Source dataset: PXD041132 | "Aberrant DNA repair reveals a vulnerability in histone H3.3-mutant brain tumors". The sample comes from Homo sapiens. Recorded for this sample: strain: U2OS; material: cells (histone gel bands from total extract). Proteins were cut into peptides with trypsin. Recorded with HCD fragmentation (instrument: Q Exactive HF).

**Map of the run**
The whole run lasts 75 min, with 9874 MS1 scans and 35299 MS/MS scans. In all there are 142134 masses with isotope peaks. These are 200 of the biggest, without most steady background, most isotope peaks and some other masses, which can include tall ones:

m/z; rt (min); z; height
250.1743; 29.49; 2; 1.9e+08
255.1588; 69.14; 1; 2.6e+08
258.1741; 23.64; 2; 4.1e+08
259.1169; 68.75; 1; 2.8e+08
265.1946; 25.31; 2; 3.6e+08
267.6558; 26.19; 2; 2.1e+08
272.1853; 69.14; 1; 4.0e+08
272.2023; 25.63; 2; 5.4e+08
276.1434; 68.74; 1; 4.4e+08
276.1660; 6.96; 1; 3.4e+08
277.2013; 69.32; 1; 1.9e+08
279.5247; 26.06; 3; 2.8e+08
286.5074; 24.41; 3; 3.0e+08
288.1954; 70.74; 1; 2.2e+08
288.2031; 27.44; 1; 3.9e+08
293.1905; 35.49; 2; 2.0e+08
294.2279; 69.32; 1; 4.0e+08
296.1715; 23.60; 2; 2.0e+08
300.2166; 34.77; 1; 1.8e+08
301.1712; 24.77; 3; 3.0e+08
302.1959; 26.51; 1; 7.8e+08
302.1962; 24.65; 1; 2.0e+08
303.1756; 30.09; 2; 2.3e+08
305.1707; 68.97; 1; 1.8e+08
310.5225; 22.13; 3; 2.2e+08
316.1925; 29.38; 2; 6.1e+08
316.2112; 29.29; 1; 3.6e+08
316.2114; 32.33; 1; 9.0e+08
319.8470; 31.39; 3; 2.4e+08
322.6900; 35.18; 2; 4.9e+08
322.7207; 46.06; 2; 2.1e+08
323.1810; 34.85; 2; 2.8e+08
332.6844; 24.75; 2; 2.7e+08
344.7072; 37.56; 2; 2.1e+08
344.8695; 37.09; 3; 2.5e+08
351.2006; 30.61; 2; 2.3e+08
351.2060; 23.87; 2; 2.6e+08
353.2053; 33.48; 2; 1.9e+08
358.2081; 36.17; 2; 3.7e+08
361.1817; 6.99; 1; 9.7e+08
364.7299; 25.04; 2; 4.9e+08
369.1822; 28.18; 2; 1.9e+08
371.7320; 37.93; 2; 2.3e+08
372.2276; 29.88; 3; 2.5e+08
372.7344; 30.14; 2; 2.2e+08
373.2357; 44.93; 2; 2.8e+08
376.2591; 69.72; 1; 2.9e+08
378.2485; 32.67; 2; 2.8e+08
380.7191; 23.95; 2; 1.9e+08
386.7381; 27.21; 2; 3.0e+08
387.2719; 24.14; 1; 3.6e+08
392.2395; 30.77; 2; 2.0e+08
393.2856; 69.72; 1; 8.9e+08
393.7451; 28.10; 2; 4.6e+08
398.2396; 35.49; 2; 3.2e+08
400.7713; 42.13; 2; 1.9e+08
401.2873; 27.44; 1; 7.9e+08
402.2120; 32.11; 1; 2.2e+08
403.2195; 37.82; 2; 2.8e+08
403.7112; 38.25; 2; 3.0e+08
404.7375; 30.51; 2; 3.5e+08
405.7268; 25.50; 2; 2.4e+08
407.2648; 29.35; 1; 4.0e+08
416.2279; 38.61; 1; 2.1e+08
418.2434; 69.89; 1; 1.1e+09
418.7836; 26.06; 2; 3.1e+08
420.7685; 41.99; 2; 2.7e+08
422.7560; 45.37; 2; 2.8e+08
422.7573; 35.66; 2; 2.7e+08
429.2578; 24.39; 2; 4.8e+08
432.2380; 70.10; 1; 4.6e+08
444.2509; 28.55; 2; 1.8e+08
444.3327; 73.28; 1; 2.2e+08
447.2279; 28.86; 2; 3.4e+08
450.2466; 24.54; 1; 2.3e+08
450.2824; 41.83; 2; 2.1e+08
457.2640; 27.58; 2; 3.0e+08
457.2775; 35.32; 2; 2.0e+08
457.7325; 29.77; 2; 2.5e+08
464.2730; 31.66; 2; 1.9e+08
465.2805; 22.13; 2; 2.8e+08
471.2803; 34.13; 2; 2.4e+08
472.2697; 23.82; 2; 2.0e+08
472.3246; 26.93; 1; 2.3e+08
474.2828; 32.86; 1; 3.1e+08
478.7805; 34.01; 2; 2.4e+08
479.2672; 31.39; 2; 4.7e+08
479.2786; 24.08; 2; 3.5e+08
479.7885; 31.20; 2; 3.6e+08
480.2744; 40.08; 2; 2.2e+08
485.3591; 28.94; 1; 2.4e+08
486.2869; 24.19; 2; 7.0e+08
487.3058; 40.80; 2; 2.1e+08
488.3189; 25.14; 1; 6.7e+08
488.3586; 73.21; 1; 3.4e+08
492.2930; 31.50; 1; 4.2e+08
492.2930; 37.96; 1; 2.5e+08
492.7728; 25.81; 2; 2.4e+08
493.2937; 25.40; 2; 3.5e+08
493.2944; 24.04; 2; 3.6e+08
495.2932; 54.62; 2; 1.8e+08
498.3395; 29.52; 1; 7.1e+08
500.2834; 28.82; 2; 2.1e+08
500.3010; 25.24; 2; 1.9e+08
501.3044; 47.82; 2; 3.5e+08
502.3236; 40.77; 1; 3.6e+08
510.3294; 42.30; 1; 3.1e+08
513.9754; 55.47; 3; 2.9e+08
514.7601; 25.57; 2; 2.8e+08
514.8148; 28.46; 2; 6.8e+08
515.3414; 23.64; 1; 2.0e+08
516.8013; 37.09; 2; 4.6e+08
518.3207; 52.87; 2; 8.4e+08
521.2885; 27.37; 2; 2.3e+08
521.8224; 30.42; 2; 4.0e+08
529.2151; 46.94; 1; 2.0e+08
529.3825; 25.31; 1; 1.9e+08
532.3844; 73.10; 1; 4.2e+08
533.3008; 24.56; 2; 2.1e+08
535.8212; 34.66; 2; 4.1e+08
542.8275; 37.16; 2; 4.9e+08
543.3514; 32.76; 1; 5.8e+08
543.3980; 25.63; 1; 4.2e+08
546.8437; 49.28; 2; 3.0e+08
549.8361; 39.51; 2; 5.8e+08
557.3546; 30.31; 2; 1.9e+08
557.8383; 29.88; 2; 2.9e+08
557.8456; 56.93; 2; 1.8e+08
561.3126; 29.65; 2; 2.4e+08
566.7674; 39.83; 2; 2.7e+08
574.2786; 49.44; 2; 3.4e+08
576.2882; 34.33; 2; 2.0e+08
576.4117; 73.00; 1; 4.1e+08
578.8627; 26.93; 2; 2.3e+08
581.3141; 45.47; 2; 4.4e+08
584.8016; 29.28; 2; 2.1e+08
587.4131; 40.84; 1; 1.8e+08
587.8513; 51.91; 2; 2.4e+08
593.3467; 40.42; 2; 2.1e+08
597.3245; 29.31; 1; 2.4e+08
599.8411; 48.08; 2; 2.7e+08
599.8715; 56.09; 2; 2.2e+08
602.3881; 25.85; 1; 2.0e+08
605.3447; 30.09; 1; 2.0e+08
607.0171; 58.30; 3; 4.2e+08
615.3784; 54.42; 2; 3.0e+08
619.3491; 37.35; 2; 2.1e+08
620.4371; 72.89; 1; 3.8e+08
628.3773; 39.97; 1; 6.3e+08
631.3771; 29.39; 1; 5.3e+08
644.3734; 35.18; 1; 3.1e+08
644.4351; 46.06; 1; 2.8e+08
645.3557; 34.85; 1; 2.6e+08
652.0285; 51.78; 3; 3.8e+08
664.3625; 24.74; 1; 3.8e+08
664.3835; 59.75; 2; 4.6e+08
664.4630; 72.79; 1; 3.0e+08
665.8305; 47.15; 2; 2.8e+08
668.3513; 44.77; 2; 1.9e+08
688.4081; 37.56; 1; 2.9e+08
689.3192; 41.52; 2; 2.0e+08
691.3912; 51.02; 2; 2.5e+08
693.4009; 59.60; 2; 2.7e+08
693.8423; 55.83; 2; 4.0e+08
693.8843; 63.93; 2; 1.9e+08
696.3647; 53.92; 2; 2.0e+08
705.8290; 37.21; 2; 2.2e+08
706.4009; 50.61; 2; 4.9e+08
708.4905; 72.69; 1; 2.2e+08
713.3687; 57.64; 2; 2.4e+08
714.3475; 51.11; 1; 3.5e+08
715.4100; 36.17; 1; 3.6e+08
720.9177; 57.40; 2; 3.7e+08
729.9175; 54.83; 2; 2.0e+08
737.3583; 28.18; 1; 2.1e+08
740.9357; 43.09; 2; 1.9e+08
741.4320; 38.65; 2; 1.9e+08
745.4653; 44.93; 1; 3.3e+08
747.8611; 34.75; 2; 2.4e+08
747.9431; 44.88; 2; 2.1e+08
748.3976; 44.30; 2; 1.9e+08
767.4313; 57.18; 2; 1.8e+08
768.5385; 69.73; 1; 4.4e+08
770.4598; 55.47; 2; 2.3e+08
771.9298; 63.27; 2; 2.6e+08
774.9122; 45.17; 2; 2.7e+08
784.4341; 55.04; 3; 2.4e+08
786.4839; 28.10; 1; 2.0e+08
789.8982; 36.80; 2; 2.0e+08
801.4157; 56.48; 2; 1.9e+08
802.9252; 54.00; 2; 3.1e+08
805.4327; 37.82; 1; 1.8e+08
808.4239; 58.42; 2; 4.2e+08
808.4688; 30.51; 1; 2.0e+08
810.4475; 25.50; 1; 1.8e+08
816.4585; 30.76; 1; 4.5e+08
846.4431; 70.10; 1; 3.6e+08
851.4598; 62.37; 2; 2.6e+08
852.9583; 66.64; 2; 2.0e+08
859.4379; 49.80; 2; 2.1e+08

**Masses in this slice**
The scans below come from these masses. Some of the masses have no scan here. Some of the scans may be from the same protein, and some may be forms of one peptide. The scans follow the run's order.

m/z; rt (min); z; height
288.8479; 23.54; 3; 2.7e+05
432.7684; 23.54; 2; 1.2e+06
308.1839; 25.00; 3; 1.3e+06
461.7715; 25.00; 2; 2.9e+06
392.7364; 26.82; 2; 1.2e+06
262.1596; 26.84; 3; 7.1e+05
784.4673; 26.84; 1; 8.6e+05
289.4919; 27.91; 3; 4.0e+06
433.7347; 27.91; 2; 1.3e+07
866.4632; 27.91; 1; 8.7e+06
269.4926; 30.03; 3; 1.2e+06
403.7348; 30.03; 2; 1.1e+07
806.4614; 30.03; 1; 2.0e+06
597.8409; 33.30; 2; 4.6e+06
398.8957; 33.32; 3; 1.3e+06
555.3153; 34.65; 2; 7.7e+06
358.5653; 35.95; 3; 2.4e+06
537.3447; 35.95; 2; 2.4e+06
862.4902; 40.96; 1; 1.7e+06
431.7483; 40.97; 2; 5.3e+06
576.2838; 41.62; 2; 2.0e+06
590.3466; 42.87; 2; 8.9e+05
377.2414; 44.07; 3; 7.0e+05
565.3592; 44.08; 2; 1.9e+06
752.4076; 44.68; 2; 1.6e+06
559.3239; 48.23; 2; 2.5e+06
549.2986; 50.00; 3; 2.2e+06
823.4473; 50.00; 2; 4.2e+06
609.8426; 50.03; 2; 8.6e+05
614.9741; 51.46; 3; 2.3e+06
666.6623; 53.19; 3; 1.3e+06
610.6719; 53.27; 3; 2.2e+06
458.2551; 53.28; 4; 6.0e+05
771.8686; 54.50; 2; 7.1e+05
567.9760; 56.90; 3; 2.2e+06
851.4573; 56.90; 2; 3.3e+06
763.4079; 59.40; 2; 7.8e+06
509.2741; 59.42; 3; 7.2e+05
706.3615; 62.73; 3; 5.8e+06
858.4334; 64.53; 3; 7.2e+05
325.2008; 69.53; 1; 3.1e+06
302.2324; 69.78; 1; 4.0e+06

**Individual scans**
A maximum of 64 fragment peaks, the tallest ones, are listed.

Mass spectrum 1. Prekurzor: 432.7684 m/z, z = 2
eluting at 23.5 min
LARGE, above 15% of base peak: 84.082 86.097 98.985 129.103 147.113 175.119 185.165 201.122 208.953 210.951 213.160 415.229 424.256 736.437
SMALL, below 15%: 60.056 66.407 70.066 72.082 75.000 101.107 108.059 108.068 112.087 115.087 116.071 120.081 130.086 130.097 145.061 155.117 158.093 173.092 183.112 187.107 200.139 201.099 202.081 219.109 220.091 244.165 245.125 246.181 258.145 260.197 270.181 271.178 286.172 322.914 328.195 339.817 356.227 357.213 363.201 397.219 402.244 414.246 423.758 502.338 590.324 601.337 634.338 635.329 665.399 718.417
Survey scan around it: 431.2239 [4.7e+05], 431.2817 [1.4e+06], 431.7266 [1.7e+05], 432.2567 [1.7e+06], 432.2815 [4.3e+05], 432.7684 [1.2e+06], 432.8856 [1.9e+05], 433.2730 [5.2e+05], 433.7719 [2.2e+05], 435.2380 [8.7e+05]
Ion assignments: 147.113 (y1), 246.181 (y2), 502.338 (y4), 665.399 (y5), 736.437 (y6), 200.139 (b2), 363.201 (b3), 718.417 (b6), 129.103 (y1-H2O), 130.086 (y1-NH3), 356.227 (y3-H2O), 357.213 (y3-NH3), 183.112 (b2-NH3), 601.337 (b5-H2O), 101.107 (a1), 423.758 (parent-H2O(2+)), 424.256 (parent-NH3(2+)), 72.082 (immonium V), 84.082 (immonium K-NH3)
Likeliest peptide: KAYKQVK
P(correct): 99%

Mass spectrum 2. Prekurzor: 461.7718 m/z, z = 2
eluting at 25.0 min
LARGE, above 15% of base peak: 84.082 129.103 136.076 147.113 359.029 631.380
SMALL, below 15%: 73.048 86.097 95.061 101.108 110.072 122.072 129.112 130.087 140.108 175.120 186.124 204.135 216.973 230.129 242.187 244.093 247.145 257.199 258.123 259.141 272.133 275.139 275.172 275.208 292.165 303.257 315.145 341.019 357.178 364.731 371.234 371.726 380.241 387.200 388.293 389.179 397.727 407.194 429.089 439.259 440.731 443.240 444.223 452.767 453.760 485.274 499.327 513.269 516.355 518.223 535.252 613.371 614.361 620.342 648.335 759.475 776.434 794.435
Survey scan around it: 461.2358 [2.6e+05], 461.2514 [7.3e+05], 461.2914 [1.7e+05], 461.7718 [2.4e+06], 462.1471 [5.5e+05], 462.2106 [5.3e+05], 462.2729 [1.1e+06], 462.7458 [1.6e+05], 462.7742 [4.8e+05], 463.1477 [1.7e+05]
Ion assignments: 147.113 (y1), 275.208 (y2), 388.293 (y3), 516.355 (y4), 631.380 (y5), 759.475 (y6), 380.241 (y6(2+)), 292.165 (b2), 407.194 (b3), 535.252 (b4), 648.335 (b5), 776.434 (b6), 129.103 (y1-H2O), 130.087 (y1-NH3), 257.199 (y2-H2O), 499.327 (y4-NH3), 613.371 (y5-H2O), 371.234 (y6-H2O(2+)), 371.726 (y6-NH3(2+)), 275.139 (b2-NH3), 389.179 (b3-H2O), 518.223 (b4-NH3), 620.342 (a5), 452.767 (parent-H2O(2+)), 242.187 (int. IK), 244.093 (int. DQ), 357.178 (int. DQI), 485.274 (int. KDQI), 84.082 (immonium K-NH3), 86.097 (immonium L/I), 101.108 (immonium K), 136.076 (immonium Y)
Likeliest peptide: YKDQIKK
P(correct): 99%

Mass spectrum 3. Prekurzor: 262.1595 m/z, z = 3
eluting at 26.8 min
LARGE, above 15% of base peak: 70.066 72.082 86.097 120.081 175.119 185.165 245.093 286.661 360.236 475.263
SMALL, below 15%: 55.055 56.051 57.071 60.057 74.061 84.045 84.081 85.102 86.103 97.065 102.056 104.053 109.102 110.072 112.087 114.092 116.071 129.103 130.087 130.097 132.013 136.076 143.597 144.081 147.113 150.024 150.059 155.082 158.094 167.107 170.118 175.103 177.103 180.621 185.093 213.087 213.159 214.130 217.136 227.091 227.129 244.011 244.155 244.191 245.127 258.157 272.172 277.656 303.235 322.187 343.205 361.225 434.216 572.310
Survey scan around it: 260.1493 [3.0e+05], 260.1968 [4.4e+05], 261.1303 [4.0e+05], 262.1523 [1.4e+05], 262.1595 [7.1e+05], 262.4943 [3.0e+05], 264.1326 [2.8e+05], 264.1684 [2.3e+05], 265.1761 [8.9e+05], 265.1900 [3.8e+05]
Ion assignments: 175.119 (y1), 360.236 (y3), 180.621 (y3(2+)), 475.263 (y4), 572.310 (y5), 286.661 (y5(2+)), 343.205 (y6(2+)), 213.159 (b2), 158.094 (y1-NH3), 143.597 (y2-NH3(2+)), 277.656 (y5-H2O(2+)), 185.165 (a2), 185.093 (int. PD-CO), 213.087 (int. PD), 70.066 (immonium P), 72.082 (immonium V), 84.081 (immonium K-NH3), 86.097 (immonium L/I), 112.087 (immonium R-NH3)
Likeliest peptide: VLPDGKR
P(correct): 90%

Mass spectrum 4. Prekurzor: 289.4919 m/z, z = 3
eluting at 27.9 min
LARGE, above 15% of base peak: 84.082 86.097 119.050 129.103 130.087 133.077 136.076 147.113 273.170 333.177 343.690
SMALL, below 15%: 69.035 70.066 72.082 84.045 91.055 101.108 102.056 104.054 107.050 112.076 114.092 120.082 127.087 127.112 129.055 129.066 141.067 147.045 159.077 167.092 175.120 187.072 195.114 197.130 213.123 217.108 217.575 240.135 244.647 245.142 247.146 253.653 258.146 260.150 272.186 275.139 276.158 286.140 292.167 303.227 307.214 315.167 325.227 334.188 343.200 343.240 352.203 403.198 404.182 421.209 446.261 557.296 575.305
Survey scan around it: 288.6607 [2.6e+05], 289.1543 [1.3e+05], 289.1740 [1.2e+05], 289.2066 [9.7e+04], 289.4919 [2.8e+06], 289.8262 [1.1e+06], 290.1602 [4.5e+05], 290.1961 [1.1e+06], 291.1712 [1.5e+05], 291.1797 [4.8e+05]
Ion assignments: 147.113 (y1), 276.158 (y2), 333.177 (y3), 167.092 (y3(2+)), 446.261 (y4), 575.305 (y5), 352.203 (y6(2+)), 292.167 (b2), 421.209 (b3), 129.103 (y1-H2O), 130.087 (y1-NH3), 258.146 (y2-H2O), 315.167 (y3-H2O), 557.296 (y5-H2O), 343.200 (y6-H2O(2+)), 343.690 (y6-NH3(2+)), 275.139 (b2-NH3), 403.198 (b3-H2O), 404.182 (b3-NH3), 159.077 (int. GE-CO), 187.072 (int. GE), 84.045 (immonium E-H2O), 84.082 (immonium K-NH3), 86.097 (immonium L/I), 101.108 (immonium K), 102.056 (immonium E), 136.076 (immonium Y)
Likeliest peptide: YKELGEK
P(correct): 99%

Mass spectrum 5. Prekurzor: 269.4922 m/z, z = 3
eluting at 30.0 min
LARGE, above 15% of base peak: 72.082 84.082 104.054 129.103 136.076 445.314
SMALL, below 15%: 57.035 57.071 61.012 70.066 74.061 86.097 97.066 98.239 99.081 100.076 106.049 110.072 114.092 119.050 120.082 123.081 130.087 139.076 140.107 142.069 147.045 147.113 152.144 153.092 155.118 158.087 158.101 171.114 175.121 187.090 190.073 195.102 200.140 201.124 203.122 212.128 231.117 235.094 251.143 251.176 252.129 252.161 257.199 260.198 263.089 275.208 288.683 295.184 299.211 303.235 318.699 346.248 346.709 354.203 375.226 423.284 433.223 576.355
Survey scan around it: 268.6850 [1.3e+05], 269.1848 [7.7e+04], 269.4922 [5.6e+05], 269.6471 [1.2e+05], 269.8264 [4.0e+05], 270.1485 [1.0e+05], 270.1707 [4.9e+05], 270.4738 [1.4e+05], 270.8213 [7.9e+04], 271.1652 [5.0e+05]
Ion assignments: 147.113 (y1), 74.061 (y1(2+)), 275.208 (y2), 346.248 (y3), 445.314 (y4), 576.355 (y5), 288.683 (y5(2+)), 354.203 (y6(2+)), 231.117 (b2), 129.103 (y1-H2O), 130.087 (y1-NH3), 257.199 (y2-H2O), 203.122 (a2), 171.114 (int. VA), 200.140 (int. AK), 235.094 (int. MM-CO), 263.089 (int. MM), 299.211 (int. VAK), 72.082 (immonium V), 84.082 (immonium K-NH3), 104.054 (immonium M)
Likeliest peptide: VMMVAKK
P(correct): 99%

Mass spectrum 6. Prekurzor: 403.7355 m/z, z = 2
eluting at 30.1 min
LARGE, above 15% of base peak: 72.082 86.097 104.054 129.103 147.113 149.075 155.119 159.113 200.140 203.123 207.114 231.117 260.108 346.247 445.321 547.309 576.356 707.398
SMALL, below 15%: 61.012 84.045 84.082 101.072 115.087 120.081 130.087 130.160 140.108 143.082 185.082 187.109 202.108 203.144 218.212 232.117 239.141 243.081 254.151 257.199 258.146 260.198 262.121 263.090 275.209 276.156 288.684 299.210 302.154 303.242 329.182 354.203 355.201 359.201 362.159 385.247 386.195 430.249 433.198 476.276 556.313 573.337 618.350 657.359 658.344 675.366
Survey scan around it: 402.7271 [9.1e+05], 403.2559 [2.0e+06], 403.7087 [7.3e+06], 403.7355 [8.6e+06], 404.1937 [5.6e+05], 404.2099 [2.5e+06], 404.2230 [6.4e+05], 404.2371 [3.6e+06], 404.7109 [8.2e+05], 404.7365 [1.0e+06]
The same neutral mass as scan 5, at another charge and at about the same time. Recurring here: scan 5's b2, y1, y2, y3, y4, y5, y5(2+) and y6(2+).
Ion assignments: 147.113 (y1), 275.209 (y2), 346.247 (y3), 445.321 (y4), 576.356 (y5), 288.684 (y5(2+)), 707.398 (y6), 354.203 (y6(2+)), 231.117 (b2), 362.159 (b3), 129.103 (y1-H2O), 130.087 (y1-NH3), 257.199 (y2-H2O), 203.123 (a2), 200.140 (int. AK), 263.090 (int. MM), 299.210 (int. VAK), 302.154 (int. MVA), 430.249 (int. MVAK), 433.198 (int. MMVA), 72.082 (immonium V), 84.082 (immonium K-NH3), 104.054 (immonium M)
Likeliest peptide: VMMVAKK
P(correct): 99%

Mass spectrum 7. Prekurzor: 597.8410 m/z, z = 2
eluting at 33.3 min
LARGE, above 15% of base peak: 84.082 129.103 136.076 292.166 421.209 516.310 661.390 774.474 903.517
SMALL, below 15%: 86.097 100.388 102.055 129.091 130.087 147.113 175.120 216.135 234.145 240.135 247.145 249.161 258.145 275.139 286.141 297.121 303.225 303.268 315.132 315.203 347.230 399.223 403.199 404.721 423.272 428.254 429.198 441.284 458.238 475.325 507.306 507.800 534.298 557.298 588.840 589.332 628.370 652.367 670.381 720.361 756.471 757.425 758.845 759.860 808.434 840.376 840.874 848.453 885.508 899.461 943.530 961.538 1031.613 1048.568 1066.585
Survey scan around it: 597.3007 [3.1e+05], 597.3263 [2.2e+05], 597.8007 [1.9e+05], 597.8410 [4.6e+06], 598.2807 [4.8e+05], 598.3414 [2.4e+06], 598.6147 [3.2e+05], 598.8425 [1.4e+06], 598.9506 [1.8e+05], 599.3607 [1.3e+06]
Compared with scan 4, this peptide measures about 328.21 Da heavier. The peaks in common include scan 4's b2, b3 and y1. Shifted by that mass, divided by the ion's charge: that scan's y3 to 661.390 (y6 here), y4 to 774.474 (y7 here), y5 to 903.517 (y8 here), y6(2+) to 516.310 (y9(2+) here).
Ion assignments: 147.113 (y1), 234.145 (y2), 347.230 (y3), 475.325 (y4), 661.390 (y6), 774.474 (y7), 903.517 (y8), 1031.613 (y9), 516.310 (y9(2+)), 292.166 (b2), 421.209 (b3), 534.298 (b4), 720.361 (b6), 848.453 (b7), 961.538 (b8), 1048.568 (b9), 129.103 (y1-H2O), 130.087 (y1-NH3), 216.135 (y2-H2O), 885.508 (y8-H2O), 507.306 (y9-H2O(2+)), 507.800 (y9-NH3(2+)), 275.139 (b2-NH3), 403.199 (b3-H2O), 943.530 (b8-H2O), 588.840 (parent-H2O(2+)), 589.332 (parent-NH3(2+)), 240.135 (int. KE-H2O), 258.145 (int. KE), 428.254 (int. KELG), 429.198 (int. ELGE), 84.082 (immonium K-NH3), 86.097 (immonium L/I), 102.055 (immonium E), 136.076 (immonium Y)
Likeliest peptide: YKELGEKLSK
P(correct): 99%

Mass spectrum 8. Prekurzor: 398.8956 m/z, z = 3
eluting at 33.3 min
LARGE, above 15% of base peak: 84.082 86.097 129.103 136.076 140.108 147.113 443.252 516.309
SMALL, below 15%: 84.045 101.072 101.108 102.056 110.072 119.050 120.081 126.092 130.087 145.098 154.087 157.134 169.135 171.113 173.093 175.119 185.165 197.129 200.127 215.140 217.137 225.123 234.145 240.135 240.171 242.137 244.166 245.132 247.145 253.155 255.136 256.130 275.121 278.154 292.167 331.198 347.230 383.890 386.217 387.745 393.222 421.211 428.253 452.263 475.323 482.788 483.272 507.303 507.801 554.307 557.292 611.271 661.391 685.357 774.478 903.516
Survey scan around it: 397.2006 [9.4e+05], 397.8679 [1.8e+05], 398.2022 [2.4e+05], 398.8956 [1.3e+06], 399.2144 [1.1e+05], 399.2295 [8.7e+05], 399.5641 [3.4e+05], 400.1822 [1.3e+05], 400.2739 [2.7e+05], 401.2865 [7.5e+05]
The same neutral mass as scan 7, at another charge and at about the same time. Recurring here: scan 7's y1, y2, y3, y4, y6, y7, y8 and y9(2+).
Ion assignments: 147.113 (y1), 234.145 (y2), 347.230 (y3), 475.323 (y4), 661.391 (y6), 331.198 (y6(2+)), 774.478 (y7), 387.745 (y7(2+)), 903.516 (y8), 452.263 (y8(2+)), 516.309 (y9(2+)), 292.167 (b2), 421.211 (b3), 129.103 (y1-H2O), 130.087 (y1-NH3), 443.252 (y8-H2O(2+)), 507.303 (y9-H2O(2+)), 507.801 (y9-NH3(2+)), 393.222 (parent-NH3(3+)), 428.253 (int. KELG), 84.045 (immonium E-H2O), 84.082 (immonium K-NH3), 86.097 (immonium L/I), 101.108 (immonium K), 102.056 (immonium E), 136.076 (immonium Y)
Likeliest peptide: YKELGEKLSK
P(correct): 99%

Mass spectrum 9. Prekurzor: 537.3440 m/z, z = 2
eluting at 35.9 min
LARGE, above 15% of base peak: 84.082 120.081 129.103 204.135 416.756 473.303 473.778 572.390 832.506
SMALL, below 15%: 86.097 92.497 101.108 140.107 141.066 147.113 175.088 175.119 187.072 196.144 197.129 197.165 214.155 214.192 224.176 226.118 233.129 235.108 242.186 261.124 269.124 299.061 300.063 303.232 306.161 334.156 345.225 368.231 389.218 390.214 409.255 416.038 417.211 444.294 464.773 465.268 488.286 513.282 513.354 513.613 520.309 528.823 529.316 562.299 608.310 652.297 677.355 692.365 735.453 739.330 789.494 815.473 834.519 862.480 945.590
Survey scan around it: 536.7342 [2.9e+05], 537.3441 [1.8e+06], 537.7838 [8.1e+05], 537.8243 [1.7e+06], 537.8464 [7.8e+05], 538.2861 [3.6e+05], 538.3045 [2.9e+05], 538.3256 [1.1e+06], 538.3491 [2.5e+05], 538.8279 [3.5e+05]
Ion assignments: 175.119 (y1), 345.225 (y3), 444.294 (y4), 572.390 (y5), 735.453 (y6), 368.231 (y6(2+)), 832.506 (y7), 416.756 (y7(2+)), 945.590 (y8), 473.303 (y8(2+)), 242.186 (b2), 815.473 (y7-NH3), 224.176 (b2-H2O), 101.108 (a1), 214.192 (a2), 233.129 (int. PY-CO), 261.124 (int. PY), 389.218 (int. PYK), 488.286 (int. PYKV), 84.082 (immonium K-NH3), 86.097 (immonium L/I)
Likeliest peptide: KIPYKVVAR
P(correct): 99%

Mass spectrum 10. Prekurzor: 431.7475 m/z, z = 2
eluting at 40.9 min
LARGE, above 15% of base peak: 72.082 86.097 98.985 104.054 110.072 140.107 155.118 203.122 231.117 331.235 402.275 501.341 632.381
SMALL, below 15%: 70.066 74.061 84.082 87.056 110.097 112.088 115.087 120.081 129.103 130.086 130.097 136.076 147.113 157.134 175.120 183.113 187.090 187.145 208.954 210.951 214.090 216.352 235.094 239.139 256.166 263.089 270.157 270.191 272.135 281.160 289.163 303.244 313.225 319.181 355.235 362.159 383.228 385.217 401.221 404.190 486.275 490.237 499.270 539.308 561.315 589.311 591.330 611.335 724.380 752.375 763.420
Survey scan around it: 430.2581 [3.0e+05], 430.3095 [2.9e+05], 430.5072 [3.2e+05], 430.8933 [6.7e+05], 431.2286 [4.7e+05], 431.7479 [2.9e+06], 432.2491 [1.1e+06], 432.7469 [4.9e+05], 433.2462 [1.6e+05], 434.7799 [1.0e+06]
Compared with scan 6, this peptide measures about 56.02 Da heavier. Shared peaks include that scan's b2, b3 and y1. Shifted by that mass: that scan's y2 to 331.235, y3 to 402.275, y4 to 501.341, y5 to 632.381, y6 to 763.420.
Ion assignments: 147.113 (y1), 331.235 (y2), 402.275 (y3), 501.341 (y4), 632.381 (y5), 763.420 (y6), 231.117 (b2), 362.159 (b3), 129.103 (y1-H2O), 130.086 (y1-NH3), 313.225 (y2-H2O), 203.122 (a2), 235.094 (int. MM-CO), 256.166 (int. AK(prop)), 263.089 (int. MM), 355.235 (int. VAK(prop)), 486.275 (int. MVAK(prop)), 72.082 (immonium V), 84.082 (immonium K-NH3), 104.054 (immonium M)
Likeliest peptide: VMMVAK(prop)K
P(correct): 90%

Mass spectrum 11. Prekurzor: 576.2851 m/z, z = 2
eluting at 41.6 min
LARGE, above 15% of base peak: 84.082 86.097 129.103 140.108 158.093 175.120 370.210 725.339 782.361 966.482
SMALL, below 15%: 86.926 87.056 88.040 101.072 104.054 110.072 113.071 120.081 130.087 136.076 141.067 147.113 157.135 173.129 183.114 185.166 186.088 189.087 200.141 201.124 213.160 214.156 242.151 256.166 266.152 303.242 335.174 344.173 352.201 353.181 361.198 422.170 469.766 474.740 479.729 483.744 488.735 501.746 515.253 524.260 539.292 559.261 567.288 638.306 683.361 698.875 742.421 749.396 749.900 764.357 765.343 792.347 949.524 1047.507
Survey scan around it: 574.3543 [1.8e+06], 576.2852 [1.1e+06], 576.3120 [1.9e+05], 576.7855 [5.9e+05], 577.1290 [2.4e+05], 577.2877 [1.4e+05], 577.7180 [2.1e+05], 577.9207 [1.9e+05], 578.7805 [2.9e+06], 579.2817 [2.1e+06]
Ion assignments: 175.120 (y1), 361.198 (y2), 524.260 (y3), 638.306 (y4), 725.339 (y5), 782.361 (y6), 966.482 (y7), 483.744 (y7(2+)), 186.088 (b2), 370.210 (b3), 344.173 (y2-NH3), 764.357 (y6-H2O), 474.740 (y7-H2O(2+)), 352.201 (b3-H2O), 353.181 (b3-NH3), 87.056 (a1), 158.093 (a2), 214.156 (int. K(prop)G-CO), 242.151 (int. K(prop)G), 256.166 (int. AK(prop)), 422.170 (int. GSNY), 136.076 (immonium Y)
Likeliest peptide: NAK(prop)GSNYWR
P(correct): 90%

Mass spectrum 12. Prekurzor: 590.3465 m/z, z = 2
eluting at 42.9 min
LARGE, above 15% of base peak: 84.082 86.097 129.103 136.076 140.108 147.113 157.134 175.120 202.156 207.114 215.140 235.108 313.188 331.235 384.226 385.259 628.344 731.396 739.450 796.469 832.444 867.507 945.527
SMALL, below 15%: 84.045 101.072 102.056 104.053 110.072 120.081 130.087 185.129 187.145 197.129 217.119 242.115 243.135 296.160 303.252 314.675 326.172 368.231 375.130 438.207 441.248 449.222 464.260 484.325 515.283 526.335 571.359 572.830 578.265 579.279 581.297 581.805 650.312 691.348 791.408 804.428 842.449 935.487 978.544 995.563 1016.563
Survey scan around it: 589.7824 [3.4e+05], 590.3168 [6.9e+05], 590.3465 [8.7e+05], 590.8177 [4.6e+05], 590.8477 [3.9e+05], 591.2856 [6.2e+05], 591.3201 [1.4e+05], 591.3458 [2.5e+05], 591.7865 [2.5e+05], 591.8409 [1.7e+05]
Ion assignments: 175.120 (y1), 385.259 (y3), 484.325 (y4), 571.359 (y5), 739.450 (y7), 796.469 (y8), 867.507 (y9), 995.563 (y10), 313.188 (b2), 384.226 (b3), 441.248 (b4), 368.231 (y3-NH3), 978.544 (y10-NH3), 296.160 (b2-NH3), 157.134 (a1), 84.045 (immonium Q-NH3), 86.097 (immonium L/I), 101.072 (immonium Q)
Likeliest peptide: K(prop)QAGPASVPLR
P(correct): 90%

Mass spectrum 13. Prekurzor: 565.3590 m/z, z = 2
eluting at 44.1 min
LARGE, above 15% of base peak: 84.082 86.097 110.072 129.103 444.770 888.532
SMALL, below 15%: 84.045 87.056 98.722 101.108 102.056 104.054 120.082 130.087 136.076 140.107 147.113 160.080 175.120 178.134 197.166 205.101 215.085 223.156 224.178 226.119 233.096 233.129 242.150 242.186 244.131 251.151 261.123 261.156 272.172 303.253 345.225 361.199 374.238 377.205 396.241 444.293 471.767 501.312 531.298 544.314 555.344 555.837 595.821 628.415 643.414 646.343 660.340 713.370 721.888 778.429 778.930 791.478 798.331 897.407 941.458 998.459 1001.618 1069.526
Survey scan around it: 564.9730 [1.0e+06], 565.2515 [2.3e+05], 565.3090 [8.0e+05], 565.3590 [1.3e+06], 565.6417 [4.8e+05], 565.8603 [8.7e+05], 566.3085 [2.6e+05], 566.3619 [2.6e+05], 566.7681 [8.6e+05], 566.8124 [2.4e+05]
Relative to scan 9, this peptide measures about 56.03 Da heavier. Shared peaks include scan 9's b2, y1, y3 and y4. Shifted by that mass, divided by the ion's charge: scan 9's y5 to 628.415, y6 to 791.478, y6(2+) to 396.241, y7 to 888.532, y7(2+) to 444.770.
Ion assignments: 175.120 (y1), 345.225 (y3), 444.293 (y4), 628.415 (y5), 791.478 (y6), 396.241 (y6(2+)), 888.532 (y7), 444.770 (y7(2+)), 1001.618 (y8), 501.312 (y8(2+)), 242.186 (b2), 224.178 (b2-H2O), 101.108 (a1), 544.314 (int. PYK(prop)V), 84.082 (immonium K-NH3), 86.097 (immonium L/I), 136.076 (immonium Y)
Likeliest peptide: KIPYK(prop)VVAR
P(correct): 90%

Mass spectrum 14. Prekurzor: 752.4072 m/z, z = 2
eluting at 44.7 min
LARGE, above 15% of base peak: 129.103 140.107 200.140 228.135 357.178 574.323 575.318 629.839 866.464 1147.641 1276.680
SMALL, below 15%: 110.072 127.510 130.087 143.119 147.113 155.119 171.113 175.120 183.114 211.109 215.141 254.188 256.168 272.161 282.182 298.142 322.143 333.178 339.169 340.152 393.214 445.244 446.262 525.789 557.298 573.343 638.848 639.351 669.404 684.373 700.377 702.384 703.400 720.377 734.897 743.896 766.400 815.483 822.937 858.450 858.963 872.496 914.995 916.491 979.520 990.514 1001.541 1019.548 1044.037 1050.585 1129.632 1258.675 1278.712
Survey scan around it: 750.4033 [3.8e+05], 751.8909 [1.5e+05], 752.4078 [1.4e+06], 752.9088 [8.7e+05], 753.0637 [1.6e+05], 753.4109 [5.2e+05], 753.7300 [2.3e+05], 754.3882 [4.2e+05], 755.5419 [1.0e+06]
Against scan 4, the neutral mass is about 637.35 Da heavier. The peaks in common include scan 4's y1, y3 and y4.
Ion assignments: 147.113 (y1), 333.178 (y3), 446.262 (y4), 703.400 (y6), 866.464 (y7), 1050.585 (y8), 1147.641 (y9), 574.323 (y9(2+)), 1276.680 (y10), 638.848 (y10(2+)), 228.135 (b2), 357.178 (b3), 129.103 (y1-H2O), 130.087 (y1-NH3), 557.298 (y5-H2O), 1129.632 (y9-H2O), 1258.675 (y10-H2O), 629.839 (y10-H2O(2+)), 211.109 (b2-NH3), 339.169 (b3-H2O), 340.152 (b3-NH3), 200.140 (a2), 743.896 (parent-NH3(2+)), 143.119 (int. LG-CO), 171.113 (int. LG), 254.188 (int. PK(prop)-CO), 282.182 (int. PK(prop)), 445.244 (int. PK(prop)Y), 573.343 (int. PK(prop)YK), 702.384 (int. PK(prop)YKE), 639.351 (y10(2+) isotope)
Likeliest peptide: NLEPK(prop)YKELGEK
P(correct): 90%

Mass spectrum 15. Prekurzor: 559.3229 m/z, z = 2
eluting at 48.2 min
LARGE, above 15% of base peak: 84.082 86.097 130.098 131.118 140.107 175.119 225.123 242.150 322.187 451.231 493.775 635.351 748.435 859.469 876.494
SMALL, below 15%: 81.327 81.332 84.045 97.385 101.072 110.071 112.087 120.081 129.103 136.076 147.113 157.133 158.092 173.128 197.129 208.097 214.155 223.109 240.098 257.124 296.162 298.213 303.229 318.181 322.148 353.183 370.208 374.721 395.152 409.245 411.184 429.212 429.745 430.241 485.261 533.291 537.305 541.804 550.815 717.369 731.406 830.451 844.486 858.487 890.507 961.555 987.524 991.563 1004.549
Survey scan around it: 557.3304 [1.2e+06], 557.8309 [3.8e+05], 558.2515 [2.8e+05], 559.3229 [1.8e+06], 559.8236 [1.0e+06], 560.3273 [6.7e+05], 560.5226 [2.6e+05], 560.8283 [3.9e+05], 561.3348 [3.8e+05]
Ion assignments: 175.119 (y1), 322.187 (y2), 451.231 (y3), 635.351 (y4), 318.181 (y4(2+)), 748.435 (y5), 374.721 (y5(2+)), 876.494 (y6), 1004.549 (y7), 242.150 (b2), 370.208 (b3), 158.092 (y1-NH3), 731.406 (y5-NH3), 858.487 (y6-H2O), 859.469 (y6-NH3), 429.745 (y6-H2O(2+)), 430.241 (y6-NH3(2+)), 987.524 (y7-NH3), 493.775 (y7-H2O(2+)), 225.123 (b2-NH3), 353.183 (b3-NH3), 214.155 (a2), 257.124 (int. QQ), 298.213 (int. LK(prop)), 84.045 (immonium E-H2O), 86.097 (immonium L/I), 101.072 (immonium Q), 112.087 (immonium R-NH3), 120.081 (immonium F)
Likeliest peptide: LQQLK(prop)EFR
P(correct): 90%

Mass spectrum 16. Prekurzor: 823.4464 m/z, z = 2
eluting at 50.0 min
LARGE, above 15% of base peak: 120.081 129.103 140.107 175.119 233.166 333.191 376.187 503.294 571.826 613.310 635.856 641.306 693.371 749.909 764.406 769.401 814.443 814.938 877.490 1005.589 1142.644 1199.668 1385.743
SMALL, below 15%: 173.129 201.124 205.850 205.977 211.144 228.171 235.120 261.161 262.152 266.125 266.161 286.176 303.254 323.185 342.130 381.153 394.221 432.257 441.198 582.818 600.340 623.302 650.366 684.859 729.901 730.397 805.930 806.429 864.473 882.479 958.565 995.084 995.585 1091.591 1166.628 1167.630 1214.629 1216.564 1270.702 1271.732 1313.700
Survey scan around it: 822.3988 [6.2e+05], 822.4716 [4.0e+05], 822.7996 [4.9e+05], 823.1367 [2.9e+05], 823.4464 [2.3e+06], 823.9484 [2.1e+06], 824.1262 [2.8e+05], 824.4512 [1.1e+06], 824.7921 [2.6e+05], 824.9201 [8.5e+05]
Ion assignments: 175.119 (y1), 262.152 (y2), 333.191 (y3), 432.257 (y4), 503.294 (y5), 650.366 (y6), 764.406 (y7), 877.490 (y8), 1005.589 (y9), 1142.644 (y10), 571.826 (y10(2+)), 1199.668 (y11), 600.340 (y11(2+)), 1270.702 (y12), 635.856 (y12(2+)), 1385.743 (y13), 693.371 (y13(2+)), 749.909 (y14(2+)), 261.161 (b2), 376.187 (b3), 641.306 (b6), 769.401 (b7), 882.479 (b8), 1214.629 (b11), 1313.700 (b12), 684.859 (y13-NH3(2+)), 864.473 (b8-H2O), 233.166 (a2), 613.310 (a6), 814.443 (parent-H2O(2+)), 814.938 (parent-NH3(2+)), 266.125 (int. AGH), 266.161 (int. HK), 323.185 (int. GHK), 381.153 (int. DAGH), 394.221 (int. AGHK), 120.081 (immonium F)
Likeliest peptide: FLDAGHKLNFAVASR
P(correct): 99%

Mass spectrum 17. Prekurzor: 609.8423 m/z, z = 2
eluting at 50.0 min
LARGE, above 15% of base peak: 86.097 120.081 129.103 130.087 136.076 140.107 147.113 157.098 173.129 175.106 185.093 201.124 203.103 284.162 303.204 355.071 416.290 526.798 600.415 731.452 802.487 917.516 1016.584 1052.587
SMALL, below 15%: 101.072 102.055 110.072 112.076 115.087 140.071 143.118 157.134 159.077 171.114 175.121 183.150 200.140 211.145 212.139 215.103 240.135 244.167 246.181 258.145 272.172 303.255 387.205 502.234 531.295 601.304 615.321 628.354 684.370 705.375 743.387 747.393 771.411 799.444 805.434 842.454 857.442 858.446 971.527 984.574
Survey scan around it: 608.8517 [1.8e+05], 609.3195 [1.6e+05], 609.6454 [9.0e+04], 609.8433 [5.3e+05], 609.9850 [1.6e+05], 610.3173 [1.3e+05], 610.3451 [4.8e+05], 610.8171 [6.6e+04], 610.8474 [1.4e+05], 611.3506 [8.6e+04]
Ion assignments: 147.113 (y1), 246.181 (y2), 303.204 (y3), 416.290 (y4), 600.415 (y5), 731.452 (y6), 802.487 (y7), 917.516 (y8), 1016.584 (y9), 203.103 (b2), 129.103 (y1-H2O), 130.087 (y1-NH3), 185.093 (b2-H2O), 284.162 (b3-H2O), 175.106 (a2), 143.118 (int. LG-CO), 157.098 (int. GV), 171.114 (int. LG), 173.129 (int. TV-CO), 201.124 (int. TV), 215.103 (int. VD), 387.205 (int. AMK(prop)), 502.234 (int. DAMK(prop)), 86.097 (immonium L/I)
Likeliest peptide: TTVDAMK(prop)LGVK
P(correct): 90%

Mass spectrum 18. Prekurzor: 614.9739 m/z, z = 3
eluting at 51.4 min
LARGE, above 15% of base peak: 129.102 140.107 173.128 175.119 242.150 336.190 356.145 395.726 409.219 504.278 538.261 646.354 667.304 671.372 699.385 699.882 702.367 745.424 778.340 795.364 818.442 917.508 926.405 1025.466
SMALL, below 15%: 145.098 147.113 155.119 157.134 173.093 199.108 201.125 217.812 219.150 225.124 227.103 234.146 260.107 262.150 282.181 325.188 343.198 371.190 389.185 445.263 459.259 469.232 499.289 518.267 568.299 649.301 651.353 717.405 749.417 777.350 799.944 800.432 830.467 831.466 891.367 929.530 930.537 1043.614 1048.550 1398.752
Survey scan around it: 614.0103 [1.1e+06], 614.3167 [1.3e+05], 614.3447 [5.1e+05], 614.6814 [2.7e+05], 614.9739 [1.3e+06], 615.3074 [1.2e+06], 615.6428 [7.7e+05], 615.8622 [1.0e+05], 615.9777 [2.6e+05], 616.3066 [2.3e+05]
Ion assignments: 175.119 (y1), 262.150 (y2), 409.219 (y3), 538.261 (y4), 667.304 (y5), 795.364 (y6), 926.405 (y7), 1025.466 (y8), 173.093 (b2), 671.372 (b6), 336.190 (b6(2+)), 818.442 (b7), 917.508 (b8), 459.259 (b8(2+)), 1048.550 (b9), 777.350 (y6-H2O), 778.340 (y6-NH3), 800.432 (b7-H2O), 145.098 (a2), 260.107 (int. MQ), 371.190 (int. GEK(prop)), 499.289 (int. KGEK(prop))
Likeliest peptide: TAKGEK(prop)FVMQEEFSR
P(correct): 90%

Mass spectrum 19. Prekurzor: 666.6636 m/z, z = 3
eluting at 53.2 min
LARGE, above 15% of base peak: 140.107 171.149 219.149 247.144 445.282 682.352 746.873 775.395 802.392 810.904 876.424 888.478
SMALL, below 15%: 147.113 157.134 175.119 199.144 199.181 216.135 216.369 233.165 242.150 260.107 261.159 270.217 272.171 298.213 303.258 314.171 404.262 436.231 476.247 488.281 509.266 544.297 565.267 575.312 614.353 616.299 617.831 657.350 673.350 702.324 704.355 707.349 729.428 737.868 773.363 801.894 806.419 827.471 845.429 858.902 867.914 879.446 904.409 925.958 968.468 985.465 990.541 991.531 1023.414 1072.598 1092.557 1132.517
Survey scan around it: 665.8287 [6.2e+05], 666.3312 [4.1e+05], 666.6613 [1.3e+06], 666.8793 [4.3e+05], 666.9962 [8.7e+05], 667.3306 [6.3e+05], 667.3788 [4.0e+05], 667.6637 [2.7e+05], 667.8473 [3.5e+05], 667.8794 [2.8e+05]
Ion assignments: 175.119 (y1), 488.281 (y4), 729.428 (y6), 544.297 (y9(2+)), 617.831 (y10(2+)), 682.352 (y11(2+)), 746.873 (y12(2+)), 810.904 (y13(2+)), 876.424 (y14(2+)), 925.958 (y15(2+)), 247.144 (b2), 673.350 (y11-H2O(2+)), 737.868 (y12-H2O(2+)), 801.894 (y13-H2O(2+)), 802.392 (y13-NH3(2+)), 867.914 (y14-NH3(2+)), 219.149 (a2), 242.150 (int. GK(prop)), 260.107 (int. MQ), 314.171 (int. ALE)
Likeliest peptide: FVMQEEFSRDGK(prop)ALER
P(correct): 85%
Alternatives: something else, 15%

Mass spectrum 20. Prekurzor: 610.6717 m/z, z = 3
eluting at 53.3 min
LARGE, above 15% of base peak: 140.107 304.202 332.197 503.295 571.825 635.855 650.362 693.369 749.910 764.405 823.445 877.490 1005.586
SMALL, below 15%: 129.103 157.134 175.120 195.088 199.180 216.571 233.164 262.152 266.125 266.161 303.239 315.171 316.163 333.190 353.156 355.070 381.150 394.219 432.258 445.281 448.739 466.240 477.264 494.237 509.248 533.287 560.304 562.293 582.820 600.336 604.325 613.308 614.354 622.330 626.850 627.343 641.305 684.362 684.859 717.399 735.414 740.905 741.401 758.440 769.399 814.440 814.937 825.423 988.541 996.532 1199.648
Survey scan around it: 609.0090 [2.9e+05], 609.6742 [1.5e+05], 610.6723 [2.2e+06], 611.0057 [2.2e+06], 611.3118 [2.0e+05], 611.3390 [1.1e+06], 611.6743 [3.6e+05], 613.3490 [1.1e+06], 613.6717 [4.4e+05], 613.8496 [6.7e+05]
Against scan 16, the neutral mass is about 184.12 Da heavier. Shared peaks include that scan's y7, y8, y9, y10(2+), y11(2+), y12(2+), y13(2+) and y14(2+). Moved by the same mass: that scan's b2 to 445.281 (b3 here), b3 to 560.304 (b4 here), b6 to 825.423 (b7 here).
Ion assignments: 175.120 (y1), 262.152 (y2), 333.190 (y3), 432.258 (y4), 503.295 (y5), 650.362 (y6), 764.405 (y7), 877.490 (y8), 1005.586 (y9), 571.825 (y10(2+)), 600.336 (y11(2+)), 635.855 (y12(2+)), 693.369 (y13(2+)), 749.910 (y14(2+)), 823.445 (y15(2+)), 332.197 (b2), 445.281 (b3), 560.304 (b4), 825.423 (b7), 477.264 (b8(2+)), 316.163 (y3-NH3), 626.850 (y12-H2O(2+)), 627.343 (y12-NH3(2+)), 684.362 (y13-H2O(2+)), 684.859 (y13-NH3(2+)), 741.401 (y14-NH3(2+)), 814.440 (y15-H2O(2+)), 814.937 (y15-NH3(2+)), 315.171 (b2-NH3), 740.905 (b13-NH3(2+)), 157.134 (a1), 304.202 (a2), 195.088 (int. GH), 266.125 (int. AGH), 266.161 (int. HK), 381.150 (int. DAGH), 394.219 (int. AGHK)
Likeliest peptide: K(prop)FLDAGHKLNFAVASR
P(correct): 90%

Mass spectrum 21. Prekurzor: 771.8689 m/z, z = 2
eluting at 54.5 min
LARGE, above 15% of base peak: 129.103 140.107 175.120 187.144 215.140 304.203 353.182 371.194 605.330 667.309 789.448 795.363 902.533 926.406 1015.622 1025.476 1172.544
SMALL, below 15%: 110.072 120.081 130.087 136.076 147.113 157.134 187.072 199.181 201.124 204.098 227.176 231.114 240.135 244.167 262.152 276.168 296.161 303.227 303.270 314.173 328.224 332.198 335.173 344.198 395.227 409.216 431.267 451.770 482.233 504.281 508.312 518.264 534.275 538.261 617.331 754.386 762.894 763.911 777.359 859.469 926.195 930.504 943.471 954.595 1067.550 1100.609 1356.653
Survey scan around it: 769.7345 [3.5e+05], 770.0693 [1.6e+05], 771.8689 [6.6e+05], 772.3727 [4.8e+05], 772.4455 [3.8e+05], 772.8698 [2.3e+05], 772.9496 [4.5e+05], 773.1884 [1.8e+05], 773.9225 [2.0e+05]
Compared with scan 18, this peptide measures about 300.18 Da lighter. Shared peaks include scan 18's y1, y2, y3, y4, y5, y6, y7 and y8. Moved by the same mass: scan 18's b6 to 371.194 (b3 here), b7 to 518.264 (b4 here), b8 to 617.331 (b5 here).
Ion assignments: 175.120 (y1), 262.152 (y2), 409.216 (y3), 538.261 (y4), 667.309 (y5), 795.363 (y6), 926.406 (y7), 1025.476 (y8), 1172.544 (y9), 187.072 (b2), 371.194 (b3), 518.264 (b4), 617.331 (b5), 777.359 (y6-H2O), 353.182 (b3-H2O), 296.161 (int. EK(prop)-H2O), 304.203 (int. K(prop)F-CO), 314.173 (int. EK(prop)), 332.198 (int. K(prop)F), 431.267 (int. K(prop)FV), 120.081 (immonium F)
Likeliest peptide: GEK(prop)FVMQEEFSR
P(correct): 90%

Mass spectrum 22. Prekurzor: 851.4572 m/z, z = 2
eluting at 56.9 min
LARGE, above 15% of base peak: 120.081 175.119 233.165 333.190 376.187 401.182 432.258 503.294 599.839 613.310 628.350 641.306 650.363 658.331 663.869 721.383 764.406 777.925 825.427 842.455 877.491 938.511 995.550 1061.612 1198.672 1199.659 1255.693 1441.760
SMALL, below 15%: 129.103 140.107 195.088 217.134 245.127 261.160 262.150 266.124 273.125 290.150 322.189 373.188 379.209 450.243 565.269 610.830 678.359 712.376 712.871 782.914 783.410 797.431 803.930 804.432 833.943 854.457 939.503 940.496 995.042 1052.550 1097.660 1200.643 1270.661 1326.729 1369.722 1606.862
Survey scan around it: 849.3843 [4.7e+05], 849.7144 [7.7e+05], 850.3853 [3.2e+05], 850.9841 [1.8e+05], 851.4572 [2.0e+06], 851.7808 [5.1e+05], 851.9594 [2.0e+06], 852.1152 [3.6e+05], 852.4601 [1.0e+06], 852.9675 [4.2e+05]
Relative to scan 16, the neutral mass is about 56.02 Da heavier. Shared peaks include that scan's y1, y2, y3, y4, y5, y6, y7 and y8. Moved by the same mass: scan 16's b7 to 825.427, b8 to 938.511, b11 to 1270.661, b12 to 1369.722, y9 to 1061.612.
Ion assignments: 175.119 (y1), 262.150 (y2), 333.190 (y3), 432.258 (y4), 503.294 (y5), 650.363 (y6), 764.406 (y7), 877.491 (y8), 1061.612 (y9), 1198.672 (y10), 599.839 (y10(2+)), 1255.693 (y11), 628.350 (y11(2+)), 1326.729 (y12), 663.869 (y12(2+)), 1441.760 (y13), 721.383 (y13(2+)), 777.925 (y14(2+)), 261.160 (b2), 376.187 (b3), 641.306 (b6), 825.427 (b7), 938.511 (b8), 1052.550 (b9), 1270.661 (b11), 1369.722 (b12), 245.127 (y2-NH3), 712.871 (y13-NH3(2+)), 712.376 (b13-NH3(2+)), 233.165 (a2), 613.310 (a6), 797.431 (a7), 842.455 (parent-H2O(2+)), 195.088 (int. GH), 266.124 (int. AGH), 322.189 (int. HK(prop)), 379.209 (int. GHK(prop)), 450.243 (int. AGHK(prop)), 120.081 (immonium F)
Likeliest peptide: FLDAGHK(prop)LNFAVASR
P(correct): 90%

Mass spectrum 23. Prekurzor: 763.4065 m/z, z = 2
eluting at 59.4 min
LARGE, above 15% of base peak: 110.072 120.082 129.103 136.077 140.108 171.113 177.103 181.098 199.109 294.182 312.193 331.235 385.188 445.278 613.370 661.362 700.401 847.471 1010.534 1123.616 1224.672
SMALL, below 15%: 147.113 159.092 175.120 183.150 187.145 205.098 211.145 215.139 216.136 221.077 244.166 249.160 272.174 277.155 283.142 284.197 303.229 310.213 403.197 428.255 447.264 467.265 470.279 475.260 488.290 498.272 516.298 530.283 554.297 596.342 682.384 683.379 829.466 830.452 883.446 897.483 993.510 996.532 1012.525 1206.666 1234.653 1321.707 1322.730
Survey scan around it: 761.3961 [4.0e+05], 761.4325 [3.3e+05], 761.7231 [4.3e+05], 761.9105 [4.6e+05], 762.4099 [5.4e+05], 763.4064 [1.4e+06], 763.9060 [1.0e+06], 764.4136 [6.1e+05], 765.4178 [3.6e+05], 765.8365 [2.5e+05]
Ion assignments: 147.113 (y1), 331.235 (y2), 445.278 (y3), 613.370 (y5), 700.401 (y6), 847.471 (y7), 1010.534 (y8), 1123.616 (y9), 1224.672 (y10), 661.362 (y11(2+)), 205.098 (b2), 403.197 (b4), 129.103 (y1-H2O), 428.255 (y3-NH3), 596.342 (y5-NH3), 682.384 (y6-H2O), 683.379 (y6-NH3), 829.466 (y7-H2O), 993.510 (y8-NH3), 1206.666 (y10-H2O), 385.188 (b4-H2O), 498.272 (b5-H2O), 177.103 (a2), 171.113 (int. PT-CO), 181.098 (int. PT-H2O), 187.145 (int. TI-CO), 199.109 (int. PT), 215.139 (int. TI), 249.160 (int. IY-CO), 277.155 (int. IY), 283.142 (int. PAN), 294.182 (int. PTI-H2O), 312.193 (int. PTI), 467.265 (int. PANK(prop)), 475.260 (int. PTIY), 120.082 (immonium F), 136.077 (immonium Y)
Likeliest peptide: GFPTIYFSPANK(prop)K
P(correct): 90%

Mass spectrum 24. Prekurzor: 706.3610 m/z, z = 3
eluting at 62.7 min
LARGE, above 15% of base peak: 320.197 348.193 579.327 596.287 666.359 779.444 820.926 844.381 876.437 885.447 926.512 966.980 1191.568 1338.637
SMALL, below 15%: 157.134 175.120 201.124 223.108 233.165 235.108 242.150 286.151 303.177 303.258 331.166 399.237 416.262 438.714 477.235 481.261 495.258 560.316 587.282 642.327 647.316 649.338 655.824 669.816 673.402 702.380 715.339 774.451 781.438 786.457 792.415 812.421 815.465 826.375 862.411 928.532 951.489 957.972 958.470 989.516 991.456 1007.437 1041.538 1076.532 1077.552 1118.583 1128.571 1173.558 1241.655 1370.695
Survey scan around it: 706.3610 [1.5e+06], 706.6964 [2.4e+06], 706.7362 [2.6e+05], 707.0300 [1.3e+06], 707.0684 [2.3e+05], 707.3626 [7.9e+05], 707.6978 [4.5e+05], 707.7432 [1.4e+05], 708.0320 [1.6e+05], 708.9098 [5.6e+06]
Ion assignments: 175.120 (y1), 303.177 (y2), 416.262 (y3), 579.327 (y4), 666.359 (y5), 779.444 (y6), 926.512 (y7), 1041.538 (y8), 1128.571 (y9), 1241.655 (y10), 1370.695 (y11), 792.415 (y13(2+)), 820.926 (y14(2+)), 885.447 (y15(2+)), 966.980 (y16(2+)), 348.193 (b2), 477.235 (b3), 438.714 (b7(2+)), 989.516 (b8), 495.258 (b8(2+)), 1076.532 (b9), 1191.568 (b10), 596.287 (b10(2+)), 1338.637 (b11), 669.816 (b11(2+)), 286.151 (y2-NH3), 399.237 (y3-NH3), 649.338 (y5-NH3), 957.972 (y16-H2O(2+)), 958.470 (y16-NH3(2+)), 331.166 (b2-NH3), 1173.558 (b10-H2O), 587.282 (b10-H2O(2+)), 157.134 (a1), 320.197 (a2), 201.124 (int. LS), 242.150 (int. LQ)
Likeliest peptide: K(prop)YEGGRELSDFISYLQR
P(correct): 70%
Alternatives: (prop)-KYEGGRELSDFISYLQR, 15%

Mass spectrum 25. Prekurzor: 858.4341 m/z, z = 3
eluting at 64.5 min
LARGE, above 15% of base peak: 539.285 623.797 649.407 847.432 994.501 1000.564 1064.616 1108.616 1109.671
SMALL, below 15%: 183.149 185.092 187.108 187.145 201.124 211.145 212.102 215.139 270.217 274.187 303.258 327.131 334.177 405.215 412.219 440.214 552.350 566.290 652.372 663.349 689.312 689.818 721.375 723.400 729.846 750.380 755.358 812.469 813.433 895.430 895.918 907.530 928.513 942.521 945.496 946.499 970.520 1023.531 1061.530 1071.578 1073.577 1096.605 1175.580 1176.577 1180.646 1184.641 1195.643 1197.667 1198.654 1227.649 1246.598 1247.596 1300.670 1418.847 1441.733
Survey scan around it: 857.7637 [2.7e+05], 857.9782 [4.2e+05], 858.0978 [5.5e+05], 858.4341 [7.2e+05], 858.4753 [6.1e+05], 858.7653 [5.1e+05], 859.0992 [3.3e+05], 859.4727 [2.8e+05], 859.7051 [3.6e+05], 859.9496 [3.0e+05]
Ion assignments: 274.187 (y2), 566.290 (y4), 663.349 (y5), 750.380 (y6), 847.432 (y7), 946.499 (y8), 1061.530 (y9), 1175.580 (y10), 1246.598 (y11), 623.797 (y11(2+)), 327.131 (b3), 440.214 (b4), 539.285 (b5), 652.372 (b6), 723.400 (b7), 907.530 (b8), 994.501 (b19-H2O(2+)), 185.092 (a2), 412.219 (a4), 212.102 (int. PN), 1176.577 (y10 isotope), 1247.596 (y11 isotope)
Likeliest peptide: DPNIVIAK(prop)MDATANDVPSPYEVR selected as M+2
P(correct): 90%

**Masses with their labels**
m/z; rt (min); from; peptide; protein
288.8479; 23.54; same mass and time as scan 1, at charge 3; KAYKQVK; CHMP5
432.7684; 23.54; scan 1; KAYKQVK; CHMP5
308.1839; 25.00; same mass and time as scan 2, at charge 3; YKDQIKK; CHMP5
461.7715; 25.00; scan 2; YKDQIKK; CHMP5
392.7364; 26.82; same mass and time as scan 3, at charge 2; VLPDGKR; AAMP
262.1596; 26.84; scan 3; VLPDGKR; AAMP
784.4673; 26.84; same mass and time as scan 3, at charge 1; VLPDGKR; AAMP
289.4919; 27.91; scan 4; YKELGEK; PDIA3
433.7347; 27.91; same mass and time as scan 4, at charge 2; YKELGEK; PDIA3
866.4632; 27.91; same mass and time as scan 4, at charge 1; YKELGEK; PDIA3
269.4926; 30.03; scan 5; VMMVAKK; PDIA3
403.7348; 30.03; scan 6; VMMVAKK; PDIA3
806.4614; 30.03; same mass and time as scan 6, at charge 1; VMMVAKK; PDIA3
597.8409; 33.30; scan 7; YKELGEKLSK; PDIA3
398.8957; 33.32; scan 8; YKELGEKLSK; PDIA3
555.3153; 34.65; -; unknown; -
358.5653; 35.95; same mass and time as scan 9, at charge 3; KIPYKVVAR; GALE
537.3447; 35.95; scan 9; KIPYKVVAR; GALE
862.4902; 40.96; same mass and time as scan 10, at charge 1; VMMVAK(prop)K; PDIA3
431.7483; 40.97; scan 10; VMMVAK(prop)K; PDIA3
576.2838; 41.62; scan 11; NAK(prop)GSNYWR; PDIA3
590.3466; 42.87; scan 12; K(prop)QAGPASVPLR; PDIA3
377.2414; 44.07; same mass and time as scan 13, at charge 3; KIPYK(prop)VVAR; GALE
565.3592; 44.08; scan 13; KIPYK(prop)VVAR; GALE
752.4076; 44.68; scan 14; NLEPK(prop)YKELGEK; PDIA3
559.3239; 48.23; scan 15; LQQLK(prop)EFR; TARS1
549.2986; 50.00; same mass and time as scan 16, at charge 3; FLDAGHKLNFAVASR; PDIA3
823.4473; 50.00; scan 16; FLDAGHKLNFAVASR; PDIA3
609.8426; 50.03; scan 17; TTVDAMK(prop)LGVK; CHMP5
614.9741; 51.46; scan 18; TAKGEK(prop)FVMQEEFSR; PDIA3
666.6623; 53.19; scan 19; FVMQEEFSRDGK(prop)ALER; PDIA3
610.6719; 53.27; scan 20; K(prop)FLDAGHKLNFAVASR; PDIA3
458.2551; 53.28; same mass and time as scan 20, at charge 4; K(prop)FLDAGHKLNFAVASR; PDIA3
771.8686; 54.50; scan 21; GEK(prop)FVMQEEFSR; PDIA3
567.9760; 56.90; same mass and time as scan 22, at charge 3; FLDAGHK(prop)LNFAVASR; PDIA3
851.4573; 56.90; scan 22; FLDAGHK(prop)LNFAVASR; PDIA3
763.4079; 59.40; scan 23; GFPTIYFSPANK(prop)K; PDIA3
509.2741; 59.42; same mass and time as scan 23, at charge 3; GFPTIYFSPANK(prop)K; PDIA3
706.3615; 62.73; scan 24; K(prop)YEGGRELSDFISYLQR (site uncertain); PDIA3
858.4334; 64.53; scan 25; DPNIVIAK(prop)MDATANDVPSPYEVR selected as M+2; PDIA3
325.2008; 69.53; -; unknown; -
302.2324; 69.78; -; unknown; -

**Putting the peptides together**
- Scans 1, 2 and 17: 3 peptides of Charged multivesicular body protein 5 (CHMP5, Q9NZZ3). These scans cover residues 45-51, 104-114 and 118-124 of its 219 residues.
- Scans 4, 5, 6, 7, 8, 10, 11, 12, 14, 16, 18, 19, 20, 21, 22, 23, 24 and 25: 14 peptides of Protein disulfide-isomerase A3 (PDIA3, P30101). These scans cover residues 130-140, 272-280, 283-304, 330-351, 411-461 and 466-482 of its 505 residues.